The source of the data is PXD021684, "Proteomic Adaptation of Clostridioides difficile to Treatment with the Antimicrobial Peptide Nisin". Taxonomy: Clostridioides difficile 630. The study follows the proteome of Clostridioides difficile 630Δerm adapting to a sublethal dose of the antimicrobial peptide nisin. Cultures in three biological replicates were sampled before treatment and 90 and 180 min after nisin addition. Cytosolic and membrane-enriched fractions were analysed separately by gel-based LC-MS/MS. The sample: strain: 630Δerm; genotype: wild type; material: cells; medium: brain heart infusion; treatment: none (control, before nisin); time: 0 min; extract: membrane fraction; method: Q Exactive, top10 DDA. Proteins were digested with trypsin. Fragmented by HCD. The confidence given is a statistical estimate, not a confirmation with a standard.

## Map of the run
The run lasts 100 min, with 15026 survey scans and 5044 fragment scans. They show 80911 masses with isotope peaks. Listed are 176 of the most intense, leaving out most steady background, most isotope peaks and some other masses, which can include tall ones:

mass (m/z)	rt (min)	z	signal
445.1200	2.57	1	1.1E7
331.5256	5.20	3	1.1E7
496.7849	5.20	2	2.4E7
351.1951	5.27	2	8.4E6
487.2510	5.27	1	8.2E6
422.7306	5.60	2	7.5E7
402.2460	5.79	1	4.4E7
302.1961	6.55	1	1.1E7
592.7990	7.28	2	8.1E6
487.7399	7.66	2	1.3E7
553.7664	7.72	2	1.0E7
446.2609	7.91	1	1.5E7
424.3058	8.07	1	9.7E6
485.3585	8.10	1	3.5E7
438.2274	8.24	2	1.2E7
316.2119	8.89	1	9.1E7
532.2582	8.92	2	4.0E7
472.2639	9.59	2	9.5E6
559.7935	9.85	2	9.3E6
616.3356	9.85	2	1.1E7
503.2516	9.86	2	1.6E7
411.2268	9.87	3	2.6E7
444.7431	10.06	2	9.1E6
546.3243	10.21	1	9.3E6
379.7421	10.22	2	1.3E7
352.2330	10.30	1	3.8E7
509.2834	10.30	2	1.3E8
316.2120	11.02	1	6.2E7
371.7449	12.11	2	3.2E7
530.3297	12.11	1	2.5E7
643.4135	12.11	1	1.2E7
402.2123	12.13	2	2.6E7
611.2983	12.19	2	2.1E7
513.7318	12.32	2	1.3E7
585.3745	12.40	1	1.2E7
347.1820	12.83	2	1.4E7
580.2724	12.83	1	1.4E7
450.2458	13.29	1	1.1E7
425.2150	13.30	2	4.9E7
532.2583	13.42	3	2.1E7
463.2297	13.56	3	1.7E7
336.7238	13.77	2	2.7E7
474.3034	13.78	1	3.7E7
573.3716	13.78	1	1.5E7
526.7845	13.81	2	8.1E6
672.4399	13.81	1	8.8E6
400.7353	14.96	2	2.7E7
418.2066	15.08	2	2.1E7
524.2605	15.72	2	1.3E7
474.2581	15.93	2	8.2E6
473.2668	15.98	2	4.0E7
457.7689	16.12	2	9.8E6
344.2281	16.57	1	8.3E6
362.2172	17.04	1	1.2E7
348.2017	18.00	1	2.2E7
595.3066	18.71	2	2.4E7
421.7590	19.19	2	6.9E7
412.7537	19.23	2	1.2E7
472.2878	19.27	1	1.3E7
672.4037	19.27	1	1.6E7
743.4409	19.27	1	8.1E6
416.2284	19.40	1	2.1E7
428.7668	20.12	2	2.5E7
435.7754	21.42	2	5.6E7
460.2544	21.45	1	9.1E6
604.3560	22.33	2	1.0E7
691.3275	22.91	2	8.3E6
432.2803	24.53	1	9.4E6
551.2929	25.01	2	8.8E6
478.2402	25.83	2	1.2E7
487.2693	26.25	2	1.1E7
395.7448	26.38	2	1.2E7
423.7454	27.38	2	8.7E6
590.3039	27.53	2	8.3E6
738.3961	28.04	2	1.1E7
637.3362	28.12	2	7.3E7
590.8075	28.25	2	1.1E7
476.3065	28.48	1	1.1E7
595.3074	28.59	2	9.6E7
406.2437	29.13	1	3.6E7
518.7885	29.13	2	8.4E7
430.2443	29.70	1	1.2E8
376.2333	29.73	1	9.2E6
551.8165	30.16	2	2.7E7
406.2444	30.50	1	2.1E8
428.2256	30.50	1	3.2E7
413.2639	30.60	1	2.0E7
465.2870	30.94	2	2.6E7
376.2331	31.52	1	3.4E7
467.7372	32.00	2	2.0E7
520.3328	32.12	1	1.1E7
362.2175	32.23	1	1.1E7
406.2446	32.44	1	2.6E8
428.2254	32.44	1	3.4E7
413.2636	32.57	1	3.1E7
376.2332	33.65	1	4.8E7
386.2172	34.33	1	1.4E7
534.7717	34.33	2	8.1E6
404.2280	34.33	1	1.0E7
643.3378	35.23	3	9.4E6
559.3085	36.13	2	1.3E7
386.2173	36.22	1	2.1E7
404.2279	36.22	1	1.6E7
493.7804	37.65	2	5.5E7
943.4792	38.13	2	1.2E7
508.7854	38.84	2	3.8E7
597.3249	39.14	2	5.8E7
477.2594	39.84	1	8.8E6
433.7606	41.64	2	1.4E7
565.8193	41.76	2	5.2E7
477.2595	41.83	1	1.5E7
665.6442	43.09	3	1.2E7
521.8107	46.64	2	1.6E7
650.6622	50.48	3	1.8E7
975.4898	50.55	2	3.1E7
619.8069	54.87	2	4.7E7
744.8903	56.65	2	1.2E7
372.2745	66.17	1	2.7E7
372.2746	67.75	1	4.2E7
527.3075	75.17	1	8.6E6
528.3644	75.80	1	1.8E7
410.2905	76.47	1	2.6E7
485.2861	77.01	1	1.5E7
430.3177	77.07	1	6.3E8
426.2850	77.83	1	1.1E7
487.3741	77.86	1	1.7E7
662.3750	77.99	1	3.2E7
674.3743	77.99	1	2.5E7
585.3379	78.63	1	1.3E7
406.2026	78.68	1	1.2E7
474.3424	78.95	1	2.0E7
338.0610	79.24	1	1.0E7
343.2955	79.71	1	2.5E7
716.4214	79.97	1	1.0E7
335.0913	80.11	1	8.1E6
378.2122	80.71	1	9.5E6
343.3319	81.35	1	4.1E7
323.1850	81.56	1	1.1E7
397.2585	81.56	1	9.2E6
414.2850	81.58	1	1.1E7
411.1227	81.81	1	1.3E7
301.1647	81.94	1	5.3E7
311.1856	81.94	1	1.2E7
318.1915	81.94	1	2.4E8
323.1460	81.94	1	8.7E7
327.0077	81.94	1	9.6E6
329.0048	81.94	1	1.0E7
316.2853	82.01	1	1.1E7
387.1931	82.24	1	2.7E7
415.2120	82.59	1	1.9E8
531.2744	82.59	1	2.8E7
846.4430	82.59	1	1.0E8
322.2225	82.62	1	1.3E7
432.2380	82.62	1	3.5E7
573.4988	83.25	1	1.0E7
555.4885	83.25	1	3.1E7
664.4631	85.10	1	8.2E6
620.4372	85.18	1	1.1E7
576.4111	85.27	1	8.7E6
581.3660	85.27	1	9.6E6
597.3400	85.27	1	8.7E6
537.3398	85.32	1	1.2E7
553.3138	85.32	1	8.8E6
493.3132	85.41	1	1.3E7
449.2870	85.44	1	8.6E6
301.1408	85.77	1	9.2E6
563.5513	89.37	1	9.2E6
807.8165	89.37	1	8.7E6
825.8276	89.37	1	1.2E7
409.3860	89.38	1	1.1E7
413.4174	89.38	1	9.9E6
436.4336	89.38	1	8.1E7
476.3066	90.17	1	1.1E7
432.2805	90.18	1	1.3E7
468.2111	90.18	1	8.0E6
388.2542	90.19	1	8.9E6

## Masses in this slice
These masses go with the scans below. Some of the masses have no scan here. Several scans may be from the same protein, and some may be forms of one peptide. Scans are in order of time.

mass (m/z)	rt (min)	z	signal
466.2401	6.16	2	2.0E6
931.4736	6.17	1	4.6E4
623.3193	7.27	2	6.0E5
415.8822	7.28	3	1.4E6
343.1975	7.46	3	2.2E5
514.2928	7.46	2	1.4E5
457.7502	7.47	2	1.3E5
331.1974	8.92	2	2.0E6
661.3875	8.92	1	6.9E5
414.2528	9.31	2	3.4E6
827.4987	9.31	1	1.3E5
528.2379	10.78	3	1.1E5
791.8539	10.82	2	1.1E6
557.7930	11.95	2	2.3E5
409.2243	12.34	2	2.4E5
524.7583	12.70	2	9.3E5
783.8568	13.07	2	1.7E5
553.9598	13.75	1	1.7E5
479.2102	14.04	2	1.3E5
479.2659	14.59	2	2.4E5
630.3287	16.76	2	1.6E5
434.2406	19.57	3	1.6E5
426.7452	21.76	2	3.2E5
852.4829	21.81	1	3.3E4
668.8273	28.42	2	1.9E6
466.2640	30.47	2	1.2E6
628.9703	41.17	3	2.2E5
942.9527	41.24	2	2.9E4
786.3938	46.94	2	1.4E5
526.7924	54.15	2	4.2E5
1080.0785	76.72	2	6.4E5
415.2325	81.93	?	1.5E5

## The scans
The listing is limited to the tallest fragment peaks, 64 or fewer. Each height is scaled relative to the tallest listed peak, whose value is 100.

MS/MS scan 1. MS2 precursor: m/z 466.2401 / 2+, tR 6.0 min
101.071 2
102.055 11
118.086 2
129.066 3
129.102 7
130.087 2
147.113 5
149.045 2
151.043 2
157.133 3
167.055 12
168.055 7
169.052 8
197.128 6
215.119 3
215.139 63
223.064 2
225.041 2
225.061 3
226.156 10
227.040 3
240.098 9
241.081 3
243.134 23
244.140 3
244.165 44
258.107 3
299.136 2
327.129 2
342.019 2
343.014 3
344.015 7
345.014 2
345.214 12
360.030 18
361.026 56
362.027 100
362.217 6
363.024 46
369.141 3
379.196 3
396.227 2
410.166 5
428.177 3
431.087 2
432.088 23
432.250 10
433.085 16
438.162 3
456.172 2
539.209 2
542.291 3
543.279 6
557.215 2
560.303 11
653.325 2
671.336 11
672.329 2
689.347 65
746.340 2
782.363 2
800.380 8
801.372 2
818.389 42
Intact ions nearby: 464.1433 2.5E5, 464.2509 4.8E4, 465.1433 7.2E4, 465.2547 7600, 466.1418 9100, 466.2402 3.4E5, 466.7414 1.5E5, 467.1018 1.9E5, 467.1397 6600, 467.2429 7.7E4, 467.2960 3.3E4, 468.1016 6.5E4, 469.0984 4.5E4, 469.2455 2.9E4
Proposed peptide: LEEQSTPK
Match confidence: secure
From: Probable membrane transporter protein (CD630_32360, Q17ZY0)
Annotated peaks:
* 147.113 = y1
* 244.165 = y2
* 345.214 = y3
* 432.250 = y4
* 560.303 = y5
* 689.347 = y6
* 818.389 = y7
* 243.134 = b2
* 129.102 = y1-H2O
* 130.087 = y1-NH3
* 226.156 = y2-H2O
* 542.291 = y5-H2O
* 543.279 = y5-NH3
* 671.336 = y6-H2O
* 800.380 = y7-H2O
* 215.139 = a2
* 240.098 = internal-EQ-H2O
* 258.107 = internal-EQ
* 101.071 = imm. Q
* 102.055 = imm. E

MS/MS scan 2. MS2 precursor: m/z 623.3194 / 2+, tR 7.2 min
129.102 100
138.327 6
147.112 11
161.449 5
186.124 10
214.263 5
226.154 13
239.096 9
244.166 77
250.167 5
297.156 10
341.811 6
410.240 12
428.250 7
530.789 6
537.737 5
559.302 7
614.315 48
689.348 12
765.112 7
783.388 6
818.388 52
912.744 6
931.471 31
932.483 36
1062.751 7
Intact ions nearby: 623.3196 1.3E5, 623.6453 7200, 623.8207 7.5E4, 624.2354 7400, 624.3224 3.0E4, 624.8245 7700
Relative to scan 1, this peptide measures about 314.16 Da heavier. Recurring here: that scan's y1, y2, y6 and y7.
Proposed peptide: EGKLEEQSTPK
Match confidence: secure
From: Probable membrane transporter protein (CD630_32360, Q17ZY0)
Annotated peaks:
* 147.112 = y1
* 244.166 = y2
* 689.348 = y6
* 818.388 = y7
* 931.471 = y8
* 428.250 = b4
* 129.102 = y1-H2O
* 226.154 = y2-H2O
* 297.156 = b3-H2O
* 410.240 = b4-H2O
* 614.315 = p-H2O 2+
* 186.124 = internal-GK

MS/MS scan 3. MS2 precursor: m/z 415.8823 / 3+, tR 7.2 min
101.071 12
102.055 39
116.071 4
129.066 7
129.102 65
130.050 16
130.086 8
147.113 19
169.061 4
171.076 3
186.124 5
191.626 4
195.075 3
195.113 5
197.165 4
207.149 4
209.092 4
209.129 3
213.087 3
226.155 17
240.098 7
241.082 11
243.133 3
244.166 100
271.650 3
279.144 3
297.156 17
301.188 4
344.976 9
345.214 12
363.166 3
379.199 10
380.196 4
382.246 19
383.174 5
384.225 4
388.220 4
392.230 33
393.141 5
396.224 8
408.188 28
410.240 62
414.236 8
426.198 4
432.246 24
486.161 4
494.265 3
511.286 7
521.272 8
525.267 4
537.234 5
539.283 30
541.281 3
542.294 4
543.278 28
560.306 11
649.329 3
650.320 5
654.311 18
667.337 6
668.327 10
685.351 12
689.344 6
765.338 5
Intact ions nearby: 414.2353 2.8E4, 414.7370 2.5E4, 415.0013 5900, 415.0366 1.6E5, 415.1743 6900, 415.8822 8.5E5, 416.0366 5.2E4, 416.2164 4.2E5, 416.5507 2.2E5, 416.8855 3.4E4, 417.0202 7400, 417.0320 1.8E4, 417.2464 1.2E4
The same neutral mass as scan 2, in a different charge state and at about the same time. The peaks in common include scan 2's y1, y2 and y6.
Proposed peptide: EGKLEEQSTPK
Match confidence: secure
From: Probable membrane transporter protein (CD630_32360, Q17ZY0)
Annotated peaks:
* 147.113 = y1
* 244.166 = y2
* 345.214 = y3
* 432.246 = y4
* 560.306 = y5
* 689.344 = y6
* 129.102 = y1-H2O
* 130.086 = y1-NH3
* 226.155 = y2-H2O
* 414.236 = y4-H2O
* 542.294 = y5-H2O
* 543.278 = y5-NH3
* 271.650 = y5-H2O 2+
* 169.061 = b2-H2O
* 297.156 = b3-H2O
* 410.240 = b4-H2O
* 539.283 = b5-H2O
* 668.327 = b6-H2O
* 102.055 = a1
* 186.124 = internal-GK
* 243.133 = internal-LE
* 101.071 = imm. Q

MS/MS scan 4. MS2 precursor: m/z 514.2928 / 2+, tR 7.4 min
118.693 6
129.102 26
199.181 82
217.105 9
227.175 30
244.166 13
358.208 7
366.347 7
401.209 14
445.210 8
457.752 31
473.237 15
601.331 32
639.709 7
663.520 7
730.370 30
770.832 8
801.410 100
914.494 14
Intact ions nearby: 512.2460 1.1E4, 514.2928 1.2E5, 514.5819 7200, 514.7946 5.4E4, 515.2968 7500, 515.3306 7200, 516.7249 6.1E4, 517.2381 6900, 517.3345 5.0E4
Proposed peptide: LLAEKDNPK
Match confidence: secure
From: ABC-type transport system, iron-family extracellular solute-binding protein (CD630_35250, Q181C3)
Annotated peaks:
* 244.166 = y2
* 358.208 = y3
* 473.237 = y4
* 601.331 = y5
* 730.370 = y6
* 801.410 = y7
* 401.209 = y7 2+
* 914.494 = y8
* 457.752 = y8 2+
* 227.175 = b2
* 129.102 = y1-H2O
* 199.181 = a2

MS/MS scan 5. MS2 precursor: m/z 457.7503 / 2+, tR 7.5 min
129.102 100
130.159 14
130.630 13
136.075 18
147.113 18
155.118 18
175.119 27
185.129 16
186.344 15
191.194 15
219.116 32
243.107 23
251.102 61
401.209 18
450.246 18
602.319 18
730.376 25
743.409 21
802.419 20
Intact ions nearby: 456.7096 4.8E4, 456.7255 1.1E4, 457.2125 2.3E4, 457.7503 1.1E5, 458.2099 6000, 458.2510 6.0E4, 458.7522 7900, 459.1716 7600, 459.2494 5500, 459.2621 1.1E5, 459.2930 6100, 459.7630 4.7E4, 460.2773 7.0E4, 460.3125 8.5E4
Proposed peptide: unidentified

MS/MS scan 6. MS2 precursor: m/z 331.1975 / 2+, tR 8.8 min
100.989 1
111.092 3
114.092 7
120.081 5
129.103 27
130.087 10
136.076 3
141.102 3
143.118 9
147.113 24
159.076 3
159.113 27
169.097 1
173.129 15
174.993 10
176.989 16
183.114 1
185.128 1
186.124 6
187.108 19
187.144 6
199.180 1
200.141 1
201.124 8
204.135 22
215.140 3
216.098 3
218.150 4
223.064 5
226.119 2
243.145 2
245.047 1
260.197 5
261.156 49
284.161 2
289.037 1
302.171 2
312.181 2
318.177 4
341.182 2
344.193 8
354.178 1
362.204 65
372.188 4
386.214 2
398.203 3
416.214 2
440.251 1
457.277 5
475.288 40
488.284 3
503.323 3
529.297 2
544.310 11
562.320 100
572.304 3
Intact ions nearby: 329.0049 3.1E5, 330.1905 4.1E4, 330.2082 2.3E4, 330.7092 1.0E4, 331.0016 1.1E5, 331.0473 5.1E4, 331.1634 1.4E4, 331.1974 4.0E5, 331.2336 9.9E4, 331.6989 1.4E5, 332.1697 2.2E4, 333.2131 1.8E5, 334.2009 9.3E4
Proposed peptide: VSLTGGK
Match confidence: secure
From: Membrane protein (CD630_16830, Q186P1)
Annotated peaks:
* 147.113 = y1
* 204.135 = y2
* 261.156 = y3
* 362.204 = y4
* 475.288 = y5
* 562.320 = y6
* 187.108 = b2
* 129.103 = y1-H2O
* 130.087 = y1-NH3
* 186.124 = y2-H2O
* 243.145 = y3-H2O
* 344.193 = y4-H2O
* 457.277 = y5-H2O
* 544.310 = y6-H2O
* 169.097 = b2-H2O
* 440.251 = b5-H2O
* 159.113 = a2
* 159.076 = internal-TG
* 173.129 = internal-SL-CO
* 183.114 = internal-SL-H2O
* 187.144 = internal-LT-CO
* 201.124 = internal-SL
* 215.140 = internal-LT
* 216.098 = internal-TGG
* 284.161 = internal-SLT-H2O
* 302.171 = internal-SLT

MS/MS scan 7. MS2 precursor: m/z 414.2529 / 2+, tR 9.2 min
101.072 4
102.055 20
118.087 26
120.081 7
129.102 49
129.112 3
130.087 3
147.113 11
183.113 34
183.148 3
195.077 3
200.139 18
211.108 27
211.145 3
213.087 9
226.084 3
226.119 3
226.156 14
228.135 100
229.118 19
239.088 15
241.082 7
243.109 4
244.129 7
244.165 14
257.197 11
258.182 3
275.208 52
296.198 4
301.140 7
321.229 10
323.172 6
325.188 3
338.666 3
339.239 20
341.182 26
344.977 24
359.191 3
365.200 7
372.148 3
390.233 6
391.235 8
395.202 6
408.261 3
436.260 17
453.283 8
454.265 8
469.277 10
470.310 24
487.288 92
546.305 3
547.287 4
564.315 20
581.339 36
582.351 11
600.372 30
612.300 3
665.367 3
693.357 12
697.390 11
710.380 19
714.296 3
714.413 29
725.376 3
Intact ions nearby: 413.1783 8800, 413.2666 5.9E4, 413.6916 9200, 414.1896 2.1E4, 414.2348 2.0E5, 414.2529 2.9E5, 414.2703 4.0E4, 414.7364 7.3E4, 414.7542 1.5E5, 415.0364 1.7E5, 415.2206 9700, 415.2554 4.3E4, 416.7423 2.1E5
Proposed peptide: LNIPDKK
Match confidence: secure
From: Probable membrane transporter protein (CD630_32360, Q17ZY0)
Annotated peaks:
* 147.113 = y1
* 275.208 = y2
* 390.233 = y3
* 487.288 = y4
* 600.372 = y5
* 714.413 = y6
* 228.135 = b2
* 129.102 = y1-H2O
* 130.087 = y1-NH3
* 257.197 = y2-H2O
* 258.182 = y2-NH3
* 469.277 = y4-H2O
* 697.390 = y6-NH3
* 211.108 = b2-NH3
* 200.139 = a2
* 183.148 = internal-IP-CO
* 211.145 = internal-IP
* 213.087 = internal-PD
* 244.129 = internal-DK
* 325.188 = internal-NIP
* 341.182 = internal-PDK
* 454.265 = internal-IPDK

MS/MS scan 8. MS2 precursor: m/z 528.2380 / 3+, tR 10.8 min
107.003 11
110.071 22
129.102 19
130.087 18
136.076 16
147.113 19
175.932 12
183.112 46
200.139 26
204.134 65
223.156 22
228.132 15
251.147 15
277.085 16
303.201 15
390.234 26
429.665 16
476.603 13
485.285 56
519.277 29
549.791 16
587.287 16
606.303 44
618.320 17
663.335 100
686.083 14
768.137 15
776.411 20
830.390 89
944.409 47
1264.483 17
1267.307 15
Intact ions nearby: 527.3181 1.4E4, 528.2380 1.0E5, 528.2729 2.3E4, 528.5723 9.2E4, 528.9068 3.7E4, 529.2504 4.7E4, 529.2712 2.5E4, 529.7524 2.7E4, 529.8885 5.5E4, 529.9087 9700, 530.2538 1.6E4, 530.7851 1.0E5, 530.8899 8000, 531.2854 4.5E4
Proposed peptide: M(+15.99)ENSNTNLGSESVGK
Match confidence: secure
From: Multidrug export protein MepA (CD630_09850, Q18AI5)
Annotated peaks:
* 147.113 = y1
* 204.134 = y2
* 303.201 = y3
* 390.234 = y4
* 519.277 = y5
* 606.303 = y6
* 663.335 = y7
* 776.411 = y8
* 277.085 = b2
* 129.102 = y1-H2O
* 130.087 = y1-NH3

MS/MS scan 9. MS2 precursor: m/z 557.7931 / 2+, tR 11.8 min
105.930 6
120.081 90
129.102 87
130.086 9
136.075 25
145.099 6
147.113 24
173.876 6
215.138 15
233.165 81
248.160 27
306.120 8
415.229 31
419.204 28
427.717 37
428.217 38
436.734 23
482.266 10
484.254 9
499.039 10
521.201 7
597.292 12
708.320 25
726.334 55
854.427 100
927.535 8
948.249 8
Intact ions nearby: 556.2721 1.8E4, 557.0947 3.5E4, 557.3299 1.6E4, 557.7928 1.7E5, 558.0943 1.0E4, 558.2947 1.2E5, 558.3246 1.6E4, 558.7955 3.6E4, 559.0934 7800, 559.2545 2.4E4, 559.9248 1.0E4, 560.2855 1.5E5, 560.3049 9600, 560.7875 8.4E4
Proposed peptide: FIKEDAYTK
Match confidence: secure
From: Probable membrane transporter protein (CD630_32360, Q17ZY0)
Annotated peaks:
* 147.113 = y1
* 248.160 = y2
* 482.266 = y4
* 597.292 = y5
* 726.334 = y6
* 854.427 = y7
* 427.717 = y7 2+
* 484.254 = y8 2+
* 129.102 = y1-H2O
* 130.086 = y1-NH3
* 708.320 = y6-H2O
* 419.204 = y7-NH3 2+
* 233.165 = a2
* 120.081 = imm. F
* 136.075 = imm. Y
* 428.217 = y7 2+ isotope

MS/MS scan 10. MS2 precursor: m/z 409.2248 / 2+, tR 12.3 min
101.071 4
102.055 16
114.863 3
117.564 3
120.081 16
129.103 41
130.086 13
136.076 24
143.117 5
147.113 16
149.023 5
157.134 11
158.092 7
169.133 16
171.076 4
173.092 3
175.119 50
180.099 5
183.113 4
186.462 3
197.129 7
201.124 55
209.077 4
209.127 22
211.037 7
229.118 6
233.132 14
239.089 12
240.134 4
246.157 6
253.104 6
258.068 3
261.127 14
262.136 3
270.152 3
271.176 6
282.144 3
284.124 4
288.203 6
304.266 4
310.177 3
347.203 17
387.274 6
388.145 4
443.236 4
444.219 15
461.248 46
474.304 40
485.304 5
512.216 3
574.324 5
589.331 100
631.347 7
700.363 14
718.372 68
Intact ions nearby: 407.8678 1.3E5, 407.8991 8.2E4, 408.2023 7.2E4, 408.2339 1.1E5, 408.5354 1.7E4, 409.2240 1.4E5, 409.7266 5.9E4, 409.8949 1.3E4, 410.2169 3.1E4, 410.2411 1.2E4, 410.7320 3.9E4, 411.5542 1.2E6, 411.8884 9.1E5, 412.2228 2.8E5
Proposed peptide: VEDSVLR
Match confidence: secure
From: Membrane protein (CD630_27270, Q183G3)
Annotated peaks:
* 175.119 = y1
* 288.203 = y2
* 387.274 = y3
* 474.304 = y4
* 589.331 = y5
* 718.372 = y6
* 229.118 = b2
* 158.092 = y1-NH3
* 271.176 = y2-NH3
* 700.363 = y6-H2O
* 201.124 = a2
* 102.055 = imm. E

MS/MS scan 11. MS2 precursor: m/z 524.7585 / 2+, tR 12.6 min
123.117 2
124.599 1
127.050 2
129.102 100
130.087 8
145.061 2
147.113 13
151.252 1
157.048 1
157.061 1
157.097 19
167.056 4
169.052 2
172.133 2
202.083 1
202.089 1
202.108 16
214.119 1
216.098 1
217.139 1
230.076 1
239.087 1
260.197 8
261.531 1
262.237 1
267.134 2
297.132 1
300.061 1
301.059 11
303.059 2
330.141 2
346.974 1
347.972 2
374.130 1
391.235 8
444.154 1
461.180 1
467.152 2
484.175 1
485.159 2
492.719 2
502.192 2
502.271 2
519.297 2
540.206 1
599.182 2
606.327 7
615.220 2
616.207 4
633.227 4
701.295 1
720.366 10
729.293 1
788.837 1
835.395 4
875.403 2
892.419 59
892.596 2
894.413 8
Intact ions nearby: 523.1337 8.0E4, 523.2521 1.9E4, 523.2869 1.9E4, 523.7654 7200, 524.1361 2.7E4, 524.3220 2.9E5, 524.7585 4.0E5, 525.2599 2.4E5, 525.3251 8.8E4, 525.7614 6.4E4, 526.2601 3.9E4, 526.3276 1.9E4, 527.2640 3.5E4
Proposed peptide: GVGDNSQMIK
Match confidence: secure
From: ABC-type transport system, sugar-family permease (CD630_08750, Q18A67)
Annotated peaks:
* 147.113 = y1
* 260.197 = y2
* 391.235 = y3
* 519.297 = y4
* 606.327 = y5
* 720.366 = y6
* 835.395 = y7
* 892.419 = y8
* 157.097 = b2
* 214.119 = b3
* 130.087 = y1-NH3
* 502.271 = y4-NH3
* 129.102 = a2
* 202.083 = internal-NS
* 216.098 = internal-SQ
* 230.076 = internal-DN
* 330.141 = internal-NSQ
* 374.130 = internal-GDNS
* 461.180 = internal-NSQM

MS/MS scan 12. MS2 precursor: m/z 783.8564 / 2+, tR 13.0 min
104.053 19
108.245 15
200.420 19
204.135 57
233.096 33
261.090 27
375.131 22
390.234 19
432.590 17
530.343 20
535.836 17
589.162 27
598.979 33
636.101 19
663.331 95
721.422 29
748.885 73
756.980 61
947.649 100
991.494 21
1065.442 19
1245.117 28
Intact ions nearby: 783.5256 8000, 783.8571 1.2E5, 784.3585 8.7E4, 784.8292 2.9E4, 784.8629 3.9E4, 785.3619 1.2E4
Against scan 8, the neutral mass is about 15.99 Da lighter. Shared peaks include scan 8's y2, y4 and y7. Shifted by that mass: scan 8's b2 to 261.090.
Proposed peptide: MENSNTNLGSESVGK
Match confidence: probable
From: Multidrug export protein MepA (CD630_09850, Q18AI5)
Annotated peaks:
* 204.135 = y2
* 390.234 = y4
* 663.331 = y7
* 991.494 = y10
* 261.090 = b2
* 375.131 = b3
* 233.096 = a2
* 104.053 = imm. M

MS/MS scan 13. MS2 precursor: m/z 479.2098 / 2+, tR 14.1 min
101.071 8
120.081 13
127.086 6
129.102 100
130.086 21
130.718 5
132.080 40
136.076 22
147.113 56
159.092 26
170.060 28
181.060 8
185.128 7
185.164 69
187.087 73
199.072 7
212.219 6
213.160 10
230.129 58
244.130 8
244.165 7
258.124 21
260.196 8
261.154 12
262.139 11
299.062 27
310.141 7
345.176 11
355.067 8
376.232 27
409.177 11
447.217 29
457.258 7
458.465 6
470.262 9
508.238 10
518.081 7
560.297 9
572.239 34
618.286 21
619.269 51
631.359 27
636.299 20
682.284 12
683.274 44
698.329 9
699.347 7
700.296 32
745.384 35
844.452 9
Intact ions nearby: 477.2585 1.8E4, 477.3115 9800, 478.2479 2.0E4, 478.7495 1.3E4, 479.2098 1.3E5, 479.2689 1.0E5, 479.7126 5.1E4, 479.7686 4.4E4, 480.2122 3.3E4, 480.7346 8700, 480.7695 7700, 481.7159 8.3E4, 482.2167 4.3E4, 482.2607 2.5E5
Proposed peptide: AWQYM(+15.99)DK
Match confidence: probable
From: ABC-type transport system, iron-family extracellular solute-binding protein (CD630_35250, Q181C3)
Annotated peaks:
* 147.113 = y1
* 262.139 = y2
* 409.177 = y3
* 572.239 = y4
* 700.296 = y5
* 258.124 = b2
* 129.102 = y1-H2O
* 130.086 = y1-NH3
* 244.130 = y2-H2O
* 345.176 = y3-CH4SO
* 508.238 = y4-CH4SO
* 636.299 = y5-CH4SO
* 682.284 = y5-H2O
* 683.274 = y5-NH3
* 230.129 = a2
* 101.071 = imm. Q
* 136.076 = imm. Y
* 159.092 = imm. W

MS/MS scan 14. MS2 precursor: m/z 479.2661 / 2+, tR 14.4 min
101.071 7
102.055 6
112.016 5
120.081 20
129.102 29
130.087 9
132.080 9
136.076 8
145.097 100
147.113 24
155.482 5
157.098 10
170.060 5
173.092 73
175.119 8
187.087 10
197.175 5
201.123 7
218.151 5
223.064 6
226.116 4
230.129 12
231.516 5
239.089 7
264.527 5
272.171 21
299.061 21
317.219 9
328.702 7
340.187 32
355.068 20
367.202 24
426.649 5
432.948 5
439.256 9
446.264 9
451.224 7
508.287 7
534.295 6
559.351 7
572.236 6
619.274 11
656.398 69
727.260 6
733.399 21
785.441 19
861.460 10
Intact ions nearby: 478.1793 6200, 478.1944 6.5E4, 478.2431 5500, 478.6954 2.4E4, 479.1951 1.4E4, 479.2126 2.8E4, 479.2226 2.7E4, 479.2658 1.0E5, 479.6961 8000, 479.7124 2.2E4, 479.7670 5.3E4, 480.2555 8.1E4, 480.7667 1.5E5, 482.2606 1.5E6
Proposed peptide: TAEPLEVAK
Match confidence: secure
From: Ion-translocating oxidoreductase complex subunit G (rnfG, Q18AZ9)
Annotated peaks:
* 147.113 = y1
* 218.151 = y2
* 317.219 = y3
* 446.264 = y4
* 559.351 = y5
* 656.398 = y6
* 328.702 = y6 2+
* 785.441 = y7
* 173.092 = b2
* 129.102 = y1-H2O
* 130.087 = y1-NH3
* 201.123 = y2-NH3
* 145.097 = a2
* 340.187 = internal-EPL
* 439.256 = internal-PLEV
* 102.055 = imm. E

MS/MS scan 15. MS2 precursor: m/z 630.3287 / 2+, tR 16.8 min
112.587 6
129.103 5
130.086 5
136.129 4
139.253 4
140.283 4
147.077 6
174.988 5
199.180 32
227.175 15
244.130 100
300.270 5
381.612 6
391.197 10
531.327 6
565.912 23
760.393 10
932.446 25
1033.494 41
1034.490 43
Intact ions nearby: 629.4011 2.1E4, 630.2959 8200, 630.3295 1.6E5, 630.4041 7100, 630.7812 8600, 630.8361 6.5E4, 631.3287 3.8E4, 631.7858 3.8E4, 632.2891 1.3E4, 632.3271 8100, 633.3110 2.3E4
Proposed peptide: unidentified

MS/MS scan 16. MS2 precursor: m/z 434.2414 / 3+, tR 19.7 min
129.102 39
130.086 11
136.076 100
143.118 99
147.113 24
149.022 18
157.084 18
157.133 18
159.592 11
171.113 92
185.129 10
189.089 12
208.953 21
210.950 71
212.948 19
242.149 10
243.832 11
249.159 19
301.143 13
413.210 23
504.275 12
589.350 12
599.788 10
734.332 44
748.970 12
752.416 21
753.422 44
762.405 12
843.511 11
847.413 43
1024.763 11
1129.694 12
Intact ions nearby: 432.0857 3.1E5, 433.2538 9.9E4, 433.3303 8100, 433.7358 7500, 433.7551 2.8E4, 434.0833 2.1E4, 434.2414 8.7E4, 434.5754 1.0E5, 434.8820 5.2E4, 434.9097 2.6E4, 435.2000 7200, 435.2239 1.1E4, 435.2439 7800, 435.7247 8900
Proposed peptide: VAVAIIDDDKNK
Match confidence: probable
From: Polysaccharide biosynthesis protein (CD630_27690, Q183K5)
Annotated peaks:
* 147.113 = y1
* 504.275 = y4
* 734.332 = y6
* 847.413 = y7
* 171.113 = b2
* 129.102 = y1-H2O
* 130.086 = y1-NH3
* 143.118 = a2
* 242.149 = internal-AVA

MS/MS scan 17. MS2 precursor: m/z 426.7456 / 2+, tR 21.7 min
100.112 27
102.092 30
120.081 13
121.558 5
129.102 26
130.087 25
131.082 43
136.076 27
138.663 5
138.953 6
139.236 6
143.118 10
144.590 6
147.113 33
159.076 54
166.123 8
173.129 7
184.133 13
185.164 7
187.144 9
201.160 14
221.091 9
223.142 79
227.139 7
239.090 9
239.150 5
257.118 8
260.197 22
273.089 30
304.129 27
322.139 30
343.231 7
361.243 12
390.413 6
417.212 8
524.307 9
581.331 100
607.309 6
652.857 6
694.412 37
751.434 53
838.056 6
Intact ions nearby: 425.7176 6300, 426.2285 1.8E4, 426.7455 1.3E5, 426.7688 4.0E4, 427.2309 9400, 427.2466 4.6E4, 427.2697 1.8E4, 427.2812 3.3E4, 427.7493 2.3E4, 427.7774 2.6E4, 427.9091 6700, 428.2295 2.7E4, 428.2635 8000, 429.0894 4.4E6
Proposed peptide: TGLGYTLK
Match confidence: secure
From: ABC-type transport system, sugar-family permease (CD630_08750, Q18A67)
Annotated peaks:
* 147.113 = y1
* 260.197 = y2
* 361.243 = y3
* 524.307 = y4
* 581.331 = y5
* 694.412 = y6
* 751.434 = y7
* 159.076 = b2
* 129.102 = y1-H2O
* 130.087 = y1-NH3
* 343.231 = y3-H2O
* 131.082 = a2
* 221.091 = internal-GY
* 304.129 = internal-GYT-H2O
* 322.139 = internal-GYT
* 136.076 = imm. Y

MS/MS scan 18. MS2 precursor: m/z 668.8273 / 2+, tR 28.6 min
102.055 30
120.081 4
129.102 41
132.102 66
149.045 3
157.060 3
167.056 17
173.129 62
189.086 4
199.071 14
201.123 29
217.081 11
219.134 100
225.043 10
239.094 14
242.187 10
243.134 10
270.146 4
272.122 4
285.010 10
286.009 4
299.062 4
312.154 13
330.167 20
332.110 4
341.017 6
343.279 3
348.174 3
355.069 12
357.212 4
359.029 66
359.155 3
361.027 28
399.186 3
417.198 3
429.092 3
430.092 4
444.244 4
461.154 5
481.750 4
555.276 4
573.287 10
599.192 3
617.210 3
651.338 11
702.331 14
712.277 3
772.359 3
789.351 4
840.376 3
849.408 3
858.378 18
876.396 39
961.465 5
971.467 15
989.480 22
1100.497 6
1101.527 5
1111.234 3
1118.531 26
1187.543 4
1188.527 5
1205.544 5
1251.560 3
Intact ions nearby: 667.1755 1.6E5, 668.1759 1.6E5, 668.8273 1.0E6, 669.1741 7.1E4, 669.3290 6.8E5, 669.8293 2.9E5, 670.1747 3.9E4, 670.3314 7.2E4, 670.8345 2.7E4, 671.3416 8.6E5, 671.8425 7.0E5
Proposed peptide: LKDSEESSLESI
Match confidence: secure
From: Transporter (CD630_15230, Q18C43)
Annotated peaks:
* 132.102 = y1
* 219.134 = y2
* 348.174 = y3
* 242.187 = b2
* 357.212 = b3
* 444.244 = b4
* 573.287 = b5
* 702.331 = b6
* 789.351 = b7
* 876.396 = b8
* 989.480 = b9
* 1118.531 = b10
* 1205.544 = b11
* 201.123 = y2-H2O
* 330.167 = y3-H2O
* 555.276 = b5-H2O
* 858.378 = b8-H2O
* 971.467 = b9-H2O
* 1100.497 = b10-H2O
* 1187.543 = b11-H2O
* 1188.527 = b11-NH3
* 189.086 = internal-SE-CO
* 199.071 = internal-SE-H2O
* 217.081 = internal-SE
* 243.134 = internal-LE
* 332.110 = internal-DSE
* 417.198 = internal-ESSL
* 461.154 = internal-DSEE
* 102.055 = imm. E

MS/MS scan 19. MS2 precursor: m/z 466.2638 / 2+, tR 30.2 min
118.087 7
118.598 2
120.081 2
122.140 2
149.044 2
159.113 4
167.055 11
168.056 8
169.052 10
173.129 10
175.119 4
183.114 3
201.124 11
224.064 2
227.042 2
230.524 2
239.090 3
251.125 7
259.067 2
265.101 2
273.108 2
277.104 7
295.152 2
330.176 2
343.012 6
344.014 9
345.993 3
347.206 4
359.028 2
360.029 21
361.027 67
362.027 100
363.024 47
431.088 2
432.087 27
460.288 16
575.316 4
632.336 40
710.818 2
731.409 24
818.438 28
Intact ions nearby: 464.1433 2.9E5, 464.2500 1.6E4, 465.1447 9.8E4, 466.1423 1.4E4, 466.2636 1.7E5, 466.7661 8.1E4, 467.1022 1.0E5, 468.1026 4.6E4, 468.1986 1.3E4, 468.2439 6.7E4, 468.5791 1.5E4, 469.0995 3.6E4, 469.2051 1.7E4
Proposed peptide: LSVGDITAR
Match confidence: secure
From: ABC-type transport system, iron-family extracellular solute-binding protein (CD630_35250, Q181C3)
Annotated peaks:
* 175.119 = y1
* 347.206 = y3
* 460.288 = y4
* 575.316 = y5
* 632.336 = y6
* 731.409 = y7
* 818.438 = y8
* 201.124 = b2
* 330.176 = y3-NH3
* 183.114 = b2-H2O
* 173.129 = a2

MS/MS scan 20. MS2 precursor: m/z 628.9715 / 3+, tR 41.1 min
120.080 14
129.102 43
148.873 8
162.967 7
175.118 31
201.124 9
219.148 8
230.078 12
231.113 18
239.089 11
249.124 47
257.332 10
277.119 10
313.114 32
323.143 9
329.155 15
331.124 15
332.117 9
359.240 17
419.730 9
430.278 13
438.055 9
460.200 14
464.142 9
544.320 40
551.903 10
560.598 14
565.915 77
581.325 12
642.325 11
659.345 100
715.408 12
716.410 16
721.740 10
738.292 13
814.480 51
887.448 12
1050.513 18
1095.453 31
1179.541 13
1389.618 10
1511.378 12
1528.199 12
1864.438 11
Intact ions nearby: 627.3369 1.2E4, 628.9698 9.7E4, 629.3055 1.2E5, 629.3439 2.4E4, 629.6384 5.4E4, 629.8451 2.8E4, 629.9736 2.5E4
Proposed peptide: EFVSDKEYDIDNAIAR
Match confidence: secure
From: Membrane protein (CD630_27270, Q183G3)
Annotated peaks:
* 175.118 = y1
* 359.240 = y3
* 430.278 = y4
* 544.320 = y5
* 659.345 = y6
* 887.448 = y8
* 1050.513 = y9
* 1179.541 = y10
* 277.119 = b2
* 642.325 = y6-NH3
* 1095.453 = b9-H2O
* 249.124 = a2
* 230.078 = internal-DN
* 460.200 = internal-SDKE
* 120.080 = imm. F

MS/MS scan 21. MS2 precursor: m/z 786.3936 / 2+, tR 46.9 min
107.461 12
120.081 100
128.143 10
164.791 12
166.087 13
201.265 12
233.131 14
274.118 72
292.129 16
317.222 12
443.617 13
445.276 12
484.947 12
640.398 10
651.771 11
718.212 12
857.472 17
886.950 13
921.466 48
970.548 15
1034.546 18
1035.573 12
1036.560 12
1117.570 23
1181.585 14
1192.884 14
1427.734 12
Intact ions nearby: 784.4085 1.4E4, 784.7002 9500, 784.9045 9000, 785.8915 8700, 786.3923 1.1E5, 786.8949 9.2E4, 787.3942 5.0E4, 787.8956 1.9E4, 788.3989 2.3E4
Proposed peptide: GSFVM(+15.99)IDTM(+15.99)IQGIK
Match confidence: secure
From: Membrane protein (CD630_34860, Q180Y3)
Annotated peaks:
* 317.222 = y3
* 445.276 = y4
* 921.466 = y8
* 1034.546 = y9
* 1181.585 = y10
* 1427.734 = y12
* 292.129 = b3
* 857.472 = y8-CH4SO
* 970.548 = y9-CH4SO
* 274.118 = b3-H2O
* 120.081 = imm. F

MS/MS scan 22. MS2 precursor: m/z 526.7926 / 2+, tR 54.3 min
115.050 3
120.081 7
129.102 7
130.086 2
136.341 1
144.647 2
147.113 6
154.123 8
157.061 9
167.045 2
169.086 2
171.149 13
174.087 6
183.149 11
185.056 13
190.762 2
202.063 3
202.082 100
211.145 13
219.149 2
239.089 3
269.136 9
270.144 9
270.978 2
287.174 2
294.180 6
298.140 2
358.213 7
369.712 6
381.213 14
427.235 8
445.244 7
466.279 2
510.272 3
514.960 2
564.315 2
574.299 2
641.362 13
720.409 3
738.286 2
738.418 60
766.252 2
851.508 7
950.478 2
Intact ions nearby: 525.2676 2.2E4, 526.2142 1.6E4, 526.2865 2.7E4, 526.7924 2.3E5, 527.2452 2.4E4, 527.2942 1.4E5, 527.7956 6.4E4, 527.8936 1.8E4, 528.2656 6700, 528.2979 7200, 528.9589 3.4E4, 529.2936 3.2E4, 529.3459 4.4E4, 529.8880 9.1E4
Proposed peptide: SNIPLFSFK
Match confidence: secure
From: ABC-type transport system, sugar-family permease (CD630_08750, Q18A67)
Annotated peaks:
* 147.113 = y1
* 294.180 = y2
* 381.213 = y3
* 641.362 = y5
* 738.418 = y6
* 369.712 = y6 2+
* 851.508 = y7
* 202.082 = b2
* 129.102 = y1-H2O
* 130.086 = y1-NH3
* 510.272 = y4-H2O
* 720.409 = y6-H2O
* 185.056 = b2-NH3
* 298.140 = b3-NH3
* 174.087 = a2
* 287.174 = a3
* 183.149 = internal-IP-CO
* 211.145 = internal-IP
* 358.213 = internal-PLF
* 445.244 = internal-PLFS
* 120.081 = imm. F

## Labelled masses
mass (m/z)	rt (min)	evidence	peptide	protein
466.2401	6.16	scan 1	LEEQSTPK	Probable membrane transporter protein (Q17ZY0)
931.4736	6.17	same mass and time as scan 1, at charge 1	LEEQSTPK	Probable membrane transporter protein (Q17ZY0)
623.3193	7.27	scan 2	EGKLEEQSTPK	Probable membrane transporter protein (Q17ZY0)
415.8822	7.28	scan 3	EGKLEEQSTPK	Probable membrane transporter protein (Q17ZY0)
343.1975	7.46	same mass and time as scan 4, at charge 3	LLAEKDNPK	ABC-type transport system, iron-family extracellular solute-binding protein (Q181C3)
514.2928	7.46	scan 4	LLAEKDNPK	ABC-type transport system, iron-family extracellular solute-binding protein (Q181C3)
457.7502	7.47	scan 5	unassigned	-
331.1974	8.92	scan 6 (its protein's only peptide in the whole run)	VSLTGGK	Membrane protein (Q186P1) (rests on one peptide)
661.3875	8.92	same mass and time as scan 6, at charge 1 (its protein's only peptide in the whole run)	VSLTGGK	Membrane protein (Q186P1) (rests on one peptide)
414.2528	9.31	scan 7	LNIPDKK	Probable membrane transporter protein (Q17ZY0)
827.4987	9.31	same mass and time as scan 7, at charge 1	LNIPDKK	Probable membrane transporter protein (Q17ZY0)
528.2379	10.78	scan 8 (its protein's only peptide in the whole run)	M(+15.99)ENSNTNLGSESVGK	Multidrug export protein MepA (Q18AI5) (rests on one peptide)
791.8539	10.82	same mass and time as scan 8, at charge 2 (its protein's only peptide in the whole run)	M(+15.99)ENSNTNLGSESVGK	Multidrug export protein MepA (Q18AI5) (rests on one peptide)
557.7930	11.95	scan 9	FIKEDAYTK	Probable membrane transporter protein (Q17ZY0)
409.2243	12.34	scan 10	VEDSVLR	Membrane protein (Q183G3)
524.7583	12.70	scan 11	GVGDNSQMIK	ABC-type transport system, sugar-family permease (Q18A67)
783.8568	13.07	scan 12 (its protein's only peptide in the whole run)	MENSNTNLGSESVGK	Multidrug export protein MepA (Q18AI5) (rests on one peptide)
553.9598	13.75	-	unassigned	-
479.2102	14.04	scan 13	AWQYM(+15.99)DK	ABC-type transport system, iron-family extracellular solute-binding protein (Q181C3)
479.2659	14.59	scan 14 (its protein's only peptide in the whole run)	TAEPLEVAK	rnfG (rests on one peptide)
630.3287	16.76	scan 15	unassigned	-
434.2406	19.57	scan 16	VAVAIIDDDKNK	Polysaccharide biosynthesis protein (Q183K5)
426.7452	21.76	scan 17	TGLGYTLK	ABC-type transport system, sugar-family permease (Q18A67)
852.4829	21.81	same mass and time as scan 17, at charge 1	TGLGYTLK	ABC-type transport system, sugar-family permease (Q18A67)
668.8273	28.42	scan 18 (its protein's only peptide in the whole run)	LKDSEESSLESI	Transporter (Q18C43) (rests on one peptide)
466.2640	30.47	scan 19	LSVGDITAR	ABC-type transport system, iron-family extracellular solute-binding protein (Q181C3)
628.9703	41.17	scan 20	EFVSDKEYDIDNAIAR	Membrane protein (Q183G3)
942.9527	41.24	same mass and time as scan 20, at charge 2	EFVSDKEYDIDNAIAR	Membrane protein (Q183G3)
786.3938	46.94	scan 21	GSFVM(+15.99)IDTM(+15.99)IQGIK	Membrane protein (Q180Y3)
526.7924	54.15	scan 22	SNIPLFSFK	ABC-type transport system, sugar-family permease (Q18A67)
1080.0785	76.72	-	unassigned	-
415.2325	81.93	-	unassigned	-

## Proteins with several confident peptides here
- Scans 1, 2, 3, 7 and 9: 4 peptides of Probable membrane transporter protein (CD630_32360, Q17ZY0). These scans cover residues 30-40, 71-77 and 230-238 of its 293 residues.
- Scans 4, 13 and 19: 3 peptides of ABC-type transport system, iron-family extracellular solute-binding protein (CD630_35250, Q181C3). These scans cover residues 74-91 and 203-209 of its 355 residues.
- Scans 10 and 20: 2 peptides of Membrane protein (CD630_27270, Q183G3). These scans cover residues 34-40 and 94-109 of its 262 residues.
- Scans 11, 17 and 22: 3 peptides of ABC-type transport system, sugar-family permease (CD630_08750, Q18A67). These scans cover residues 107-115 and 145-162 of its 300 residues.